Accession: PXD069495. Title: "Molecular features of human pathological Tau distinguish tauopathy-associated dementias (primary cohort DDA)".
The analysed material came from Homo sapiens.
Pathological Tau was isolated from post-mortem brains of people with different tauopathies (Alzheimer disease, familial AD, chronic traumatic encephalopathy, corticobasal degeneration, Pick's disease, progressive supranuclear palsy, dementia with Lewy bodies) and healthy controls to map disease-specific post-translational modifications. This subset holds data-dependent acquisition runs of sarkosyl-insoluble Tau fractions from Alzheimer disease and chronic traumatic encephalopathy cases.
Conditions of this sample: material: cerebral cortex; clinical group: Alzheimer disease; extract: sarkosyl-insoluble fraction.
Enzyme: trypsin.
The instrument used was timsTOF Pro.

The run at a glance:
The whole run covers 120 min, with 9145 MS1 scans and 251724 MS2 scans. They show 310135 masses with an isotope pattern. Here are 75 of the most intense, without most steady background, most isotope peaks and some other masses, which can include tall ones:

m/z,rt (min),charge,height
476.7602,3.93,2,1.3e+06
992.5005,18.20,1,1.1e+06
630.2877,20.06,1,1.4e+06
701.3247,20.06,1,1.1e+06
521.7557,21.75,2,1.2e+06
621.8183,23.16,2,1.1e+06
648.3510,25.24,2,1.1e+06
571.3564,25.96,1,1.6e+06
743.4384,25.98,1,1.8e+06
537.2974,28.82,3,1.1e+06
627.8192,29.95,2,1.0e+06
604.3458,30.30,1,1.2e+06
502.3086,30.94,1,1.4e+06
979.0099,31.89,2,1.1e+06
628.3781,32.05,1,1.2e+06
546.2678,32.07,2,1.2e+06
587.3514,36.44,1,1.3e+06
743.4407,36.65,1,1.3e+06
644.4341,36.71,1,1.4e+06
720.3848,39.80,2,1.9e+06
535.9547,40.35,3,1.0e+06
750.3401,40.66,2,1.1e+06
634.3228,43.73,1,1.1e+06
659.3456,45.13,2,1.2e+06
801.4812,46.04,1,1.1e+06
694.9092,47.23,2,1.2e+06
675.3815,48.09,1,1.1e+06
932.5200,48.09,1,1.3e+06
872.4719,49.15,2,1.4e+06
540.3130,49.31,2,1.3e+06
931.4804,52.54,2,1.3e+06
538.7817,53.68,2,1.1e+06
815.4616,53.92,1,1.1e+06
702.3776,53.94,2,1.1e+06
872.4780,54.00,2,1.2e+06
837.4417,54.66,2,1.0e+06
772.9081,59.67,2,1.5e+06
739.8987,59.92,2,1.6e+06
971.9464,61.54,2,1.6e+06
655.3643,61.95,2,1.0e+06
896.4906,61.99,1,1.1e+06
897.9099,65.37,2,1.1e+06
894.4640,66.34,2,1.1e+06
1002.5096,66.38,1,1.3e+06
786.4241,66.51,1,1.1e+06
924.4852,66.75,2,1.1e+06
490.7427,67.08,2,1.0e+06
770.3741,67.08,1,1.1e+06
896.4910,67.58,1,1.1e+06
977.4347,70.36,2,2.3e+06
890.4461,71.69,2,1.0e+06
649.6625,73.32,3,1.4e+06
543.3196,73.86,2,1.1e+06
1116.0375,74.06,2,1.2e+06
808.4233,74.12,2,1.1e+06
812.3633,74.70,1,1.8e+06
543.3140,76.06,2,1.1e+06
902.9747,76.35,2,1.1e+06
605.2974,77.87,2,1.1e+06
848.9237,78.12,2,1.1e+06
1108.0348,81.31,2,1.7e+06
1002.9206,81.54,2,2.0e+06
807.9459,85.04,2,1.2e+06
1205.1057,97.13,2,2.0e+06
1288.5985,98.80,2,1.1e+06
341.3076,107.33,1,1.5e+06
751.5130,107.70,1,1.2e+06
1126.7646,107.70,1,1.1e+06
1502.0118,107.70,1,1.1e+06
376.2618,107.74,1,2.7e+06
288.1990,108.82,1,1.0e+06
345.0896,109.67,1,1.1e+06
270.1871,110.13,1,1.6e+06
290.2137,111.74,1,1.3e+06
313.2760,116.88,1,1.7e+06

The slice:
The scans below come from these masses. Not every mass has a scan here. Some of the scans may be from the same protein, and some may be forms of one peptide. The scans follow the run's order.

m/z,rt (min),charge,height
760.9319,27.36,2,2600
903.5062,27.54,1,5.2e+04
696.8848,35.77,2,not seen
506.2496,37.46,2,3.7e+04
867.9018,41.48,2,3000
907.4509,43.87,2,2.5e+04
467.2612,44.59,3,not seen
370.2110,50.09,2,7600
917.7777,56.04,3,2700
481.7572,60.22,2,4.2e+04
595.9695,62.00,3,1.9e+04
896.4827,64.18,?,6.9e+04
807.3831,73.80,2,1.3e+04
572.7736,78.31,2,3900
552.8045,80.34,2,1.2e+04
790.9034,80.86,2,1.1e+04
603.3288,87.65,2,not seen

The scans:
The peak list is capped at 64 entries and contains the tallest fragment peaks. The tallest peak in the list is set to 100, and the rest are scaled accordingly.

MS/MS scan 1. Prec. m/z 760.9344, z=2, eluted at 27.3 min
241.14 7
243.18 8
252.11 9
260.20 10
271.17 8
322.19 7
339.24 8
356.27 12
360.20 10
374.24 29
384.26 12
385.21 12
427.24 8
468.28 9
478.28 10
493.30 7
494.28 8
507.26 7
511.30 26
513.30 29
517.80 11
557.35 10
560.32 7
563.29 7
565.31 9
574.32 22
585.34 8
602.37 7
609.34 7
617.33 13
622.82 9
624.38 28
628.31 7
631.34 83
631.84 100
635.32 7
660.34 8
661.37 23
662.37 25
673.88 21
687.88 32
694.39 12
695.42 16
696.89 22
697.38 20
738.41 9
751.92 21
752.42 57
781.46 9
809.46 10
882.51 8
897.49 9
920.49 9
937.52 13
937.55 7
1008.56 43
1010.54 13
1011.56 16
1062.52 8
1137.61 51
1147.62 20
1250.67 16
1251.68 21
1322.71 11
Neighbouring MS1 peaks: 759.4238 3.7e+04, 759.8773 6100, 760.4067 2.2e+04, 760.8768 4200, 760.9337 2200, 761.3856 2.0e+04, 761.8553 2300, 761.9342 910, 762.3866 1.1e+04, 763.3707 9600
What each peak is: y2 +IK (260.20); y3 +N (374.24); y4 +H (511.30); y5 +L (624.38); y6 +A (695.42); y7 +N (809.46); y8 +Q (937.52); y9 +A (1008.56); y10 +E (1137.61); y11 +L (1250.67); y12^2 +A (661.37); y13^2 +A (696.89); b3 +KAA (271.17); b4 +L (384.26); b5 +E (513.30); b9 (897.49); b11 +LH (1147.62); b11^2 (574.32); b12^2 +N (631.34); b13^2 +I (687.88); y4-NH3 (494.28); y8-NH3 (920.49); y11-NH3^2 (617.33); b7-H2O (694.39); b11-H2O^2 (565.31); b12-NH3^2 (622.82); a3 (243.18); p-H2O^2 (751.92); p-NH3^2 (752.42); HN internal (252.11); ALH internal (322.19); b12^2 M+1 (631.84); y11 M+1 (1251.68)
Hits:
1. KAALEAQNALHNIK: 99%
From: CUGBP Elav-like family member 2 (CELF2, O95319)

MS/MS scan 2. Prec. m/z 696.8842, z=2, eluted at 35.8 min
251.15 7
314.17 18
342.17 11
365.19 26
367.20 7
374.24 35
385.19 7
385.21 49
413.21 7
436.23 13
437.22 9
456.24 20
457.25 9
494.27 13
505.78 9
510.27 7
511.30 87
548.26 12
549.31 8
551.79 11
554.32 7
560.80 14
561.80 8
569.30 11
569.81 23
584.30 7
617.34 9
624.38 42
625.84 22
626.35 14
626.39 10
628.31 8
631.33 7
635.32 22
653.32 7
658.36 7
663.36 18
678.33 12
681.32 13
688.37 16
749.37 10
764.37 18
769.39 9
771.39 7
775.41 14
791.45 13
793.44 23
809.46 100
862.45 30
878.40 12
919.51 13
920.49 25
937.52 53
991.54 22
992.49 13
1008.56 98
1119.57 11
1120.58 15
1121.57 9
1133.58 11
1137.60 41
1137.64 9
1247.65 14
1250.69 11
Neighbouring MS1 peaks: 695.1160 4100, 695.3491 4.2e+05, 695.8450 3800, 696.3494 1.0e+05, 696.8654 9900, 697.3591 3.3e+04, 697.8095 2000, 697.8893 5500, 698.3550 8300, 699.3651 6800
Relative to scan 1, the neutral mass is about 128.10 Da lighter. Shared peaks include that scan's y3, y4, y5, y7, y8, y9, y10 and y11. Moved by the same mass, divided by the ion's charge: scan 1's b5 to 385.21 (b4 here), b9 to 769.39 (b8 here), b11^2 to 510.27 (b10^2 here).
What each peak is: y3 +NIK (374.24); y4 +H (511.30); y5 +L (624.38); y7 +NA (809.46); y8 +Q (937.52); y9 +A (1008.56); y10 +E (1137.60); y10^2 (569.30); y11 +L (1250.69); y11^2 (625.84); b4 (385.21); b5 +A (456.24); b6 +Q (584.30); b8 +NA (769.39); b10^2 +LH (510.27); b11 +N (1133.58); y4-NH3 (494.27); y8-NH3 (920.49); y9-NH3 (991.54); y10-NH3 (1120.58); y10-NH3^2 (560.80); y11-NH3^2 (617.34); b4-H2O (367.20); b7-NH3 (681.32); p-NH3^2 (688.37); LH internal (251.15); LHN internal (365.19); AQNA internal (385.19); NALH internal (436.23)
Hits:
1. AALEAQNALHNIK: 99%
From: CUGBP Elav-like family member 2 (CELF2, O95319)

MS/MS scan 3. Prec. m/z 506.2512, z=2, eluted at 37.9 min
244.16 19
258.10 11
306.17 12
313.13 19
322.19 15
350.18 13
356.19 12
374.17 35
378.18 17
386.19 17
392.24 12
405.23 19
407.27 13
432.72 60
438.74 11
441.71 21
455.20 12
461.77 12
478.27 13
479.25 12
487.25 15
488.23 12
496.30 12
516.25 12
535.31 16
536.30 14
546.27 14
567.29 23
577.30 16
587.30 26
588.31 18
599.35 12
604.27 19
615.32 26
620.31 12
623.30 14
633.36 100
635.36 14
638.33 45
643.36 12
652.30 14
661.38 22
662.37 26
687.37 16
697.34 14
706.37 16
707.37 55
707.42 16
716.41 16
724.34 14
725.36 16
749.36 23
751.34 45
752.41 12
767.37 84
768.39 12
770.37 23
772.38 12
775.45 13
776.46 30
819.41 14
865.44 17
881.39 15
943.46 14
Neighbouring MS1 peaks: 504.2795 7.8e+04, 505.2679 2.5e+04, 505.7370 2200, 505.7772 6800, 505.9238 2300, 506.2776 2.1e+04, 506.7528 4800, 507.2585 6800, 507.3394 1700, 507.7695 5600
What each peak is: y2 +FR (322.19); y5 +ASS (567.29); y6 +A (638.33); y7 +E (767.37); y8^2 +P (432.72); b3 +FPE (374.17); b5 +AA (516.25); y6-H2O (620.31); y7-H2O (749.36)
Hits:
1. FPEAASSFR: 99%
From: Sterol carrier protein 2 (SCP2, P22307)

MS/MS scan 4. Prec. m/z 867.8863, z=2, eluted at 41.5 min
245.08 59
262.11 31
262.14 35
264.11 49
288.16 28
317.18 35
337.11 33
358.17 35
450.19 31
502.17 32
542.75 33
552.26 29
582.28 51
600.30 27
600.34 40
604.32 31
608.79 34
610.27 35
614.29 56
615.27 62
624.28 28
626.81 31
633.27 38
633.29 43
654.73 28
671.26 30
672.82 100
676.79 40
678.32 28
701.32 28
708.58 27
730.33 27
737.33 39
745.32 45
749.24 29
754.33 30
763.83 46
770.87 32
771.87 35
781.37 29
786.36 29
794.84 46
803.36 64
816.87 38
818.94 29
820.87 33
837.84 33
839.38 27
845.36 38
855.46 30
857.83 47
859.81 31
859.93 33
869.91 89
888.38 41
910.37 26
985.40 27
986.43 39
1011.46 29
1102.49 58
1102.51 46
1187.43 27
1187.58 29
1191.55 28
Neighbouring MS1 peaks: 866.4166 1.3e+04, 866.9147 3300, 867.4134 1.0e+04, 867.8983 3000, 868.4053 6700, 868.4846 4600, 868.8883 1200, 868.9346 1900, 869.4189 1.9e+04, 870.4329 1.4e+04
What each peak is: y2 +NE (262.11); y5 +IEE (633.27); b5 (614.29); b6 +M (745.32); b10 (1102.49); b12^2 +IE (672.82); b13^2 +E (737.33); y2-NH3 (245.08); y4-H2O (502.17); y5-H2O (615.27); b8-NH3^2 (450.19); b9-H2O (985.40); b10-H2O^2 (542.75); GNSV internal (358.17)
Hits:
1. NRDVEMGNSVIEENE: 65%
From: Excitatory amino acid transporter 1 (SLC1A3, P43003), if the peptide is right

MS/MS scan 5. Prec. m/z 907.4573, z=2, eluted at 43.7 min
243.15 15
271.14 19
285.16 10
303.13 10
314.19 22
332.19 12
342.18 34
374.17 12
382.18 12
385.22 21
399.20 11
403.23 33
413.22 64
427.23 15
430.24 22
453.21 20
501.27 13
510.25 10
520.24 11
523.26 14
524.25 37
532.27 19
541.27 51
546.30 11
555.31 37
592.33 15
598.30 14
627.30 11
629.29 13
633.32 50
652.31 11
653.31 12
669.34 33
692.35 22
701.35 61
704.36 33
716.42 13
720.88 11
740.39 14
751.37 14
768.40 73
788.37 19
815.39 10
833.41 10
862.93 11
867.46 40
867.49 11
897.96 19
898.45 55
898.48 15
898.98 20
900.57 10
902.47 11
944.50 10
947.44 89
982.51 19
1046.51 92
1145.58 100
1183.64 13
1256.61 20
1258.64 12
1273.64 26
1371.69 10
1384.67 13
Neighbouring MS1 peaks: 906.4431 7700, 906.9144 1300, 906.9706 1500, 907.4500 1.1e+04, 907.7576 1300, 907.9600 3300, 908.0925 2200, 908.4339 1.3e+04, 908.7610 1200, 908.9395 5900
What each peak is: y3 +GQK (332.19); y4 +A (403.23); y5 +E (532.27); y6 +T (633.32); y7 +A (704.36); y9 +DQ (947.44); y10 +V (1046.51); y11 +V (1145.58); y12 +Q (1273.64); y13^2 +Q (701.35); b4 (271.14); b5 +A (342.18); b6 +A (413.22); b7 +Q (541.27); b8 +Q (669.34); b9 +V (768.40); b10 +V (867.46); b11 +D (982.51); y4-H2O (385.22); y8-NH3 (815.39); y12-NH3 (1256.61); y13-NH3 (1384.67); y13-H2O^2 (692.35); y18-H2O^2 (862.93); b7-H2O (523.26); b7-NH3 (524.25); b8-NH3 (652.31); b9-NH3 (751.37); a4 (243.15); p-H2O^2 (898.45); AAQQ internal (399.20); AQQV internal (427.23)
Hits:
1. AAGAAAQQVVDQATEAGQK: 99%
From: Adipogenesis regulatory factor (ADIRF, Q15847)

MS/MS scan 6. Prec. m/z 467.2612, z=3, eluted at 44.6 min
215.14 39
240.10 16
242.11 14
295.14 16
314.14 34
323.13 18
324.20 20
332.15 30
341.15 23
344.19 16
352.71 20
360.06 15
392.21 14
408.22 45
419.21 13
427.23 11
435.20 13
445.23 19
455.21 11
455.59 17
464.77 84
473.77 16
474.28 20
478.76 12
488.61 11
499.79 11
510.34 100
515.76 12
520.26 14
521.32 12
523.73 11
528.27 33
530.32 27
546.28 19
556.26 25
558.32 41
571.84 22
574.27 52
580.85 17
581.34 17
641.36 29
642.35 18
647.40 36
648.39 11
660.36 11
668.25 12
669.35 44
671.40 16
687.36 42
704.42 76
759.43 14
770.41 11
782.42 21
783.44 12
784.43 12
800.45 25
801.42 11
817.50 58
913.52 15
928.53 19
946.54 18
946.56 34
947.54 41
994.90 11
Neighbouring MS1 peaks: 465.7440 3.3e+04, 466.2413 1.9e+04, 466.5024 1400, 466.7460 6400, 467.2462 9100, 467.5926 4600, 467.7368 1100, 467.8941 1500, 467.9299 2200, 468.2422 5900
What each peak is: y4 (510.34); y5 +H (647.40); y5^2 (324.20); y6 +G (704.42); y6^2 (352.71); y7 +L (817.50); y8 +E (946.54); y8^2 (473.77); y9^2 +I (530.32); y10^2 +T (580.85); b2 +(pyro)-QQ (240.10); b3 +T (341.15); y8-H2O (928.53); y8-H2O^2 (464.77); y9-H2O^2 (521.32); y10-H2O^2 (571.84); b3-H2O (323.13); GHH internal (332.15); LGHH internal (445.23)
Hits:
1. (pyro)-QQTIELGHHILK: 99%
From: Protein TANC2 (TANC2, Q9HCD6)

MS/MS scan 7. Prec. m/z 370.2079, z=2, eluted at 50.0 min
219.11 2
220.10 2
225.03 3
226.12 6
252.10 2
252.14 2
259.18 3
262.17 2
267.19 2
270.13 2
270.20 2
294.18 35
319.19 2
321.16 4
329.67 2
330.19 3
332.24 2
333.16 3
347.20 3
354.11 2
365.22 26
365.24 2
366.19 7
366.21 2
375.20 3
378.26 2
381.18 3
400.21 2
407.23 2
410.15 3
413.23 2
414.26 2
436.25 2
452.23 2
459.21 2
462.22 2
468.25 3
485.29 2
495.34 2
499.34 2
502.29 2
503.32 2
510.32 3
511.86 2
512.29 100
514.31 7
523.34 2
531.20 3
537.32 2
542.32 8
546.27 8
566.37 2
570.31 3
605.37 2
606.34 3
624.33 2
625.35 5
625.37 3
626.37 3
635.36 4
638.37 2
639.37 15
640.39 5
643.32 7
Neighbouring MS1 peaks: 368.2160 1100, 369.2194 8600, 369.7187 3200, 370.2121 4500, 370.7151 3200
What each peak is: y2 +FK (294.18); y3 +A (365.22); y4 +F (512.29); y5 +I (625.37); FA internal (219.11); FAF internal (366.19)
Hits:
1. GGIFAFK: 90%
From: Sterol carrier protein 2 (SCP2, P22307)

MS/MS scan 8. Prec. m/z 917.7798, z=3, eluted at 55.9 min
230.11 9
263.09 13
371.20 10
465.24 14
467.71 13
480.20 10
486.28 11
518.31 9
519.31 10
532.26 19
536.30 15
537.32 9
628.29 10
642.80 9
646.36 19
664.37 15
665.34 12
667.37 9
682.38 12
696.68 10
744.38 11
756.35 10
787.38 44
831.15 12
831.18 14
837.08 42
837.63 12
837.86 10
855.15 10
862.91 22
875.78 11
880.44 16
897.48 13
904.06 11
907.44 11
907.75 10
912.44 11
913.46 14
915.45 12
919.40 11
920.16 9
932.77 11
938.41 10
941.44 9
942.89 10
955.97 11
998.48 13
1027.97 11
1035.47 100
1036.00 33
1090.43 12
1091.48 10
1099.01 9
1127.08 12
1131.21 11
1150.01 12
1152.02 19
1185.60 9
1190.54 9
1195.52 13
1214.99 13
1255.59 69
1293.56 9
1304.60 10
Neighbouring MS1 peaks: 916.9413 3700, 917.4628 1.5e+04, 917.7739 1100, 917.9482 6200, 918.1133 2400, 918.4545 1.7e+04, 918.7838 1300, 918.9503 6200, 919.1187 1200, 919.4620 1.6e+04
What each peak is: y4 (532.26); y7 +PGT (787.38); y12 (1293.56); y18^2 (938.41); y20^2 +PP (1035.47); y22^2 +TQ (1150.01); b6 (682.38); b5-H2O (536.30); b6-H2O (664.37); b6-NH3 (665.34)
Hits:
1. ELPLTQPPSAHSSITSGSC(pam)PGTPEMR: 60%
From: Protein TANC2 (TANC2, Q9HCD6), if the peptide is right

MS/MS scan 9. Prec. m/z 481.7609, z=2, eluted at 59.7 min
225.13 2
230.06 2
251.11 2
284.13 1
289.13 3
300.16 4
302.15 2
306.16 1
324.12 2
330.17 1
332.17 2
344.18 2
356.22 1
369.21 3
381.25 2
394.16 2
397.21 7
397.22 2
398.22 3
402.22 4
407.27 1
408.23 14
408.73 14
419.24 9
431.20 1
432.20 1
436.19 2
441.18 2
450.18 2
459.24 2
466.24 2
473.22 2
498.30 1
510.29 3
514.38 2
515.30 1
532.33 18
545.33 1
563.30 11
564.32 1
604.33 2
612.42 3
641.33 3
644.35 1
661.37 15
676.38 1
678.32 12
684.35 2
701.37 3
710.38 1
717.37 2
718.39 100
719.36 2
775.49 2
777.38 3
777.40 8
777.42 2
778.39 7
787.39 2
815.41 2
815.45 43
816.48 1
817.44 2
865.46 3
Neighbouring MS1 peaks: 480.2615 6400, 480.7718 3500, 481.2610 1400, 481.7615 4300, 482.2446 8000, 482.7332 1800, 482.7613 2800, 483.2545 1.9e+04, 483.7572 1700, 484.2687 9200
What each peak is: y2 +MR (306.16); y3 +L (419.24); y4 +L (532.33); y5 +E (661.37); y6 +G (718.39); y7 +P (815.45); y7^2 (408.23); b3 +FPG (302.15); b4 +E (431.20); y2-NH3 (289.13); y3-NH3 (402.22); y4-NH3 (515.30); y5-NH3 (644.35); y6-NH3 (701.37); PGE internal (284.13); GEL internal (300.16); PGEL internal (397.21); PGELL internal (510.29); PGELLM internal (641.33); y7^2 M+1 (408.73)
Hits:
1. FPGELLMR: 99%
From: Excitatory amino acid transporter 1 (SLC1A3, P43003) (or a close relative)

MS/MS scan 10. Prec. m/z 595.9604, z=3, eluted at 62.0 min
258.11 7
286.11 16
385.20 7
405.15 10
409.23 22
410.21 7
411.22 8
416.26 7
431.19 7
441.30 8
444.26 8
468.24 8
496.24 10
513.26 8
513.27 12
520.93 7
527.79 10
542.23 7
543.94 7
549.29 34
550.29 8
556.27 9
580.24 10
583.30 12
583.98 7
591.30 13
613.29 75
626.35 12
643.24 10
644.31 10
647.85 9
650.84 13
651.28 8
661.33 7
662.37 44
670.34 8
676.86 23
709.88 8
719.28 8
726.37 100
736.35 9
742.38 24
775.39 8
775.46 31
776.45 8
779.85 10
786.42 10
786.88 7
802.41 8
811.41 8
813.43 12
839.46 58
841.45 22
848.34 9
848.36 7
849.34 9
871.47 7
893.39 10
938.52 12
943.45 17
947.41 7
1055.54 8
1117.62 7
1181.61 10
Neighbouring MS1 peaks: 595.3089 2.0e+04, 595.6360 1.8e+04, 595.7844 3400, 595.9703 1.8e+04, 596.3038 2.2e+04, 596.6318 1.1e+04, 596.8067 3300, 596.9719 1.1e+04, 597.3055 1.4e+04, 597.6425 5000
What each peak is: y3 +PHR (409.23); y4 +M(ox) (556.27); y5 +G (613.29); y6 +L (726.37); y7 +I (839.46); y8 +V (938.52); y10 +EN (1181.61); y10^2 (591.30); y11^2 +I (647.85); b8 (848.34); b9 +V (947.41); y6-CH4SO (662.37); y7-CH4SO (775.46); b3-H2O (286.11); SEMG internal (405.15); EMGI internal (431.19); b8 M+1 (849.34)
Hits:
1. SSEMGIENVILGM(ox)PHR: 99%
From: 2-oxoglutarate dehydrogenase-like, mitochondrial (OGDHL, Q9ULD0)

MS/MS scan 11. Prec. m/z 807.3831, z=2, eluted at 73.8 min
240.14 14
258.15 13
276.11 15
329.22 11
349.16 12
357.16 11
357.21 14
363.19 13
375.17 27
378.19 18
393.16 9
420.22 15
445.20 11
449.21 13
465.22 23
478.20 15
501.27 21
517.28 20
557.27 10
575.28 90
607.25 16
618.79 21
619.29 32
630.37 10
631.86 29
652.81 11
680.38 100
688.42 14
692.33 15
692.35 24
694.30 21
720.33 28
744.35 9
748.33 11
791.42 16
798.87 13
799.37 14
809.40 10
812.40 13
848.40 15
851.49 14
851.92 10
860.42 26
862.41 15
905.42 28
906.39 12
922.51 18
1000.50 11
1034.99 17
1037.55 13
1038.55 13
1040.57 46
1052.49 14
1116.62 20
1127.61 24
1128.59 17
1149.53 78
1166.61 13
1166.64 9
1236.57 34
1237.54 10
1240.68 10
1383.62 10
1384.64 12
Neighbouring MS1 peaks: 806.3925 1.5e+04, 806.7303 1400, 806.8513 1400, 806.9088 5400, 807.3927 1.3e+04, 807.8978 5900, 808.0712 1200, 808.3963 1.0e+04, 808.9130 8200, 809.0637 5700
What each peak is: y2 +C(pam)R (349.16); y3 +E (478.20); y4 +E (607.25); y5 +I (720.33); y6 +Q (848.40); y7 +G (905.42); y8 +F (1052.49); y9 +P (1149.53); y9^2 (575.28); y10 +S (1236.57); y10^2 (618.79); y11 +F (1383.62); y11^2 (692.33); b3 +VMF (378.19); b4 +S (465.22); p-NH3^2 (798.87); y10^2 M+1 (619.29); p-NH3^2 M+1 (799.37)
Hits:
1. VMFSPFGQIEEC(pam)R: 99%
From: CUGBP Elav-like family member 2 (CELF2, O95319)

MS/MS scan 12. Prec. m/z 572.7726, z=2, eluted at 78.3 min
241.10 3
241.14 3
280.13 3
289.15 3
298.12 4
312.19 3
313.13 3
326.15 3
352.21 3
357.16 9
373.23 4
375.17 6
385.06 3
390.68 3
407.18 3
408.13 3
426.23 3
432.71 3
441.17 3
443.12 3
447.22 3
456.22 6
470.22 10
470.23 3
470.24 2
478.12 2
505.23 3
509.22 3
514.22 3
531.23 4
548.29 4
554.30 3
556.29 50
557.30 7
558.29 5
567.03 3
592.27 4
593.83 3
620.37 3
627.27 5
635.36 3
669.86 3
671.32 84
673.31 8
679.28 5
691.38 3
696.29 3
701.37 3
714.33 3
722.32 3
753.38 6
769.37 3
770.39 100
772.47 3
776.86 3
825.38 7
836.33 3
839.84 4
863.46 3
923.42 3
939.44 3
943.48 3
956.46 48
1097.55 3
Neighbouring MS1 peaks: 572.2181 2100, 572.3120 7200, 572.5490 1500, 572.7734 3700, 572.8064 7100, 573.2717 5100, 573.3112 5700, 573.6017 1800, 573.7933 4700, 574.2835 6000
What each peak is: y4 (556.29); y5 +D (671.32); y6 +V (770.39); y7 +W (956.46); b3 +STW (375.17); y7-NH3 (939.44); y7-NH3^2 (470.22); b3-H2O (357.16); b4-H2O (456.22)
Hits:
1. STWVDSFFR: 98%
From: E3 UFM1-protein ligase 1 (UFL1, O94874)

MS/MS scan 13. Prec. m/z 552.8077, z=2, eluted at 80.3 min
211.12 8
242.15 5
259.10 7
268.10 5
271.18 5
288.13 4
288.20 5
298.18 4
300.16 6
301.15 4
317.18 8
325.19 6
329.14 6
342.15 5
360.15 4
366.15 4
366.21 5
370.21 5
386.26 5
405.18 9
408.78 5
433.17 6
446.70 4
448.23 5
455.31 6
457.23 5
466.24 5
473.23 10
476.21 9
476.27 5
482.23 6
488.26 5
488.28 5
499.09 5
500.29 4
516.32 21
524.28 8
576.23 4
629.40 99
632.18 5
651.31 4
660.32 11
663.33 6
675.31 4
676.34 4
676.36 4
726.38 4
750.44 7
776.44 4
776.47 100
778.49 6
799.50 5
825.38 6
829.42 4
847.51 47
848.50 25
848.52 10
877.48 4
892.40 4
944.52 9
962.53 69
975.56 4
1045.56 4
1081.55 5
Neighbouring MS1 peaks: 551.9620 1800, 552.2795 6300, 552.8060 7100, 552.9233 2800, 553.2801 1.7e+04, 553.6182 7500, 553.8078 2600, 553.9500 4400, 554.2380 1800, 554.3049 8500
What each peak is: y2 +IR (288.20); y4 +DL (516.32); y5 +L (629.40); y6 +F (776.47); y7 +A (847.51); y8 +D (962.53); b4 (329.14); b5 +F (476.21); y8-H2O (944.52)
Hits:
1. AADAFLDLIR: 99%
From: Excitatory amino acid transporter 1 (SLC1A3, P43003)

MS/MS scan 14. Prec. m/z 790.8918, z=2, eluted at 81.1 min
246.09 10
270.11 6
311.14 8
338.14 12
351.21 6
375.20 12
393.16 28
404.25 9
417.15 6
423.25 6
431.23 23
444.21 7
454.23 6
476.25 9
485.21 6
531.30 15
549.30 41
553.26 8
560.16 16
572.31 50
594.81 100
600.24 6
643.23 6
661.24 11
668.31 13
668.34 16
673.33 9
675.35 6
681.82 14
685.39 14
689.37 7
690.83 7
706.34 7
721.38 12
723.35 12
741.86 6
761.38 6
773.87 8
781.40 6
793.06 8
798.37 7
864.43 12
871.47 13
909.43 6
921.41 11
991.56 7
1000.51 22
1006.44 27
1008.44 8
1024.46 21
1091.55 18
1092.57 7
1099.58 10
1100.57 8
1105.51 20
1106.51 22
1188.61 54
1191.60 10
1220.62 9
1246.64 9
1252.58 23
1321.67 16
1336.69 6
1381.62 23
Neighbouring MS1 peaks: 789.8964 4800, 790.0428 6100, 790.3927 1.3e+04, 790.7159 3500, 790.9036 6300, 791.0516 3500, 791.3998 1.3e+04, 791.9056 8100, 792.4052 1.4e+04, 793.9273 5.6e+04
What each peak is: y5 (668.31); y9 (1091.55); y10 +P (1188.61); y10^2 (594.81); y11^2 +F (668.34); b2 +NM (246.09); b3 +F (393.16)
Hits:
1. NMFPPNLVEAC(pam)FK: 90%
From: Excitatory amino acid transporter 1 (SLC1A3, P43003) (or a close relative)

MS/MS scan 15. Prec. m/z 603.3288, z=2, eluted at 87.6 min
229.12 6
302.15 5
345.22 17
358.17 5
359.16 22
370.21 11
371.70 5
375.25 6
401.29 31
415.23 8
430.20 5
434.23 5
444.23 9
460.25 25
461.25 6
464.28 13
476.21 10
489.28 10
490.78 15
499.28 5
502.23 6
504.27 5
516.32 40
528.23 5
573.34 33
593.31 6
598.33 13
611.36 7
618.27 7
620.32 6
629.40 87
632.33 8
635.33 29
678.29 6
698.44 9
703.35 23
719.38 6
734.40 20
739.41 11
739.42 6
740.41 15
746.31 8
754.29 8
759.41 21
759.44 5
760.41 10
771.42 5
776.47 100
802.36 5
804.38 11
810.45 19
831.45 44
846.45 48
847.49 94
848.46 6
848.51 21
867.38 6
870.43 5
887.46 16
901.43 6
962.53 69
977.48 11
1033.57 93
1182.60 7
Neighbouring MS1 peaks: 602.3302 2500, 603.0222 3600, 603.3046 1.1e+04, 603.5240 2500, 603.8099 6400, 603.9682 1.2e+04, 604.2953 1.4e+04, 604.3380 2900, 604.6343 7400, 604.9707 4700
Compared with scan 13, the neutral mass is about 101.04 Da heavier. The peaks in common include scan 13's y4, y5, y6 and y8. Shifted by that mass: that scan's b4 to 430.20 (b5 here).
What each peak is: y3 +LIR (401.29); y4 +D (516.32); y5 +L (629.40); y6 +F (776.47); y8 +DA (962.53); y9 +A (1033.57); b4 (359.16); b5 +A (430.20); y4-NH3 (499.28); y6-NH3 (759.44); LD internal (229.12)
Hits:
1. TAADAFLDLIR: 99%
From: Excitatory amino acid transporter 1 (SLC1A3, P43003)

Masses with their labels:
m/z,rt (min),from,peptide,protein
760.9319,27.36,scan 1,KAALEAQNALHNIK,CELF2
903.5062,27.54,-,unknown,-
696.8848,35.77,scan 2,AALEAQNALHNIK,CELF2
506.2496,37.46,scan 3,FPEAASSFR,SCP2
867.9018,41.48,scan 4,NRDVEMGNSVIEENE (uncertain),"SLC1A3, if the peptide is right"
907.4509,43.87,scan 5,AAGAAAQQVVDQATEAGQK,ADIRF
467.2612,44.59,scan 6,(pyro)-QQTIELGHHILK,TANC2
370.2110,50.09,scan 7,GGIFAFK,SCP2
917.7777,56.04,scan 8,ELPLTQPPSAHSSITSGSC(pam)PGTPEMR (uncertain),"TANC2, if the peptide is right"
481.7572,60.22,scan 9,FPGELLMR,SLC1A3 (or a close relative)
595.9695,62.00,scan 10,SSEMGIENVILGM(ox)PHR,OGDHL
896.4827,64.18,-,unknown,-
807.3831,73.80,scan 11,VMFSPFGQIEEC(pam)R,CELF2
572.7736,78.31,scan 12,STWVDSFFR,UFL1
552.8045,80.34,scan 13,AADAFLDLIR,SLC1A3
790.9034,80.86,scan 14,NMFPPNLVEAC(pam)FK,SLC1A3 (or a close relative)
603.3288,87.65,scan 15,TAADAFLDLIR,SLC1A3

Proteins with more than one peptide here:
- Scans 1, 2 and 11: 3 peptides of CUGBP Elav-like family member 2 (CELF2, O95319). These scans cover residues 94-107 and 150-162 of its 508 residues.
- Scans 3 and 7: 2 peptides of Sterol carrier protein 2 (SCP2, P22307). These scans cover residues 407-415 and 456-462 of its 547 residues.
- Scans 9, 13, 14 and 15: 4 peptides of Excitatory amino acid transporter 1 (SLC1A3, P43003). These scans cover residues 83-90 and 165-188 of its 542 residues. 2 of the peptides could also come from a close relative. Scan 4 may belong here too.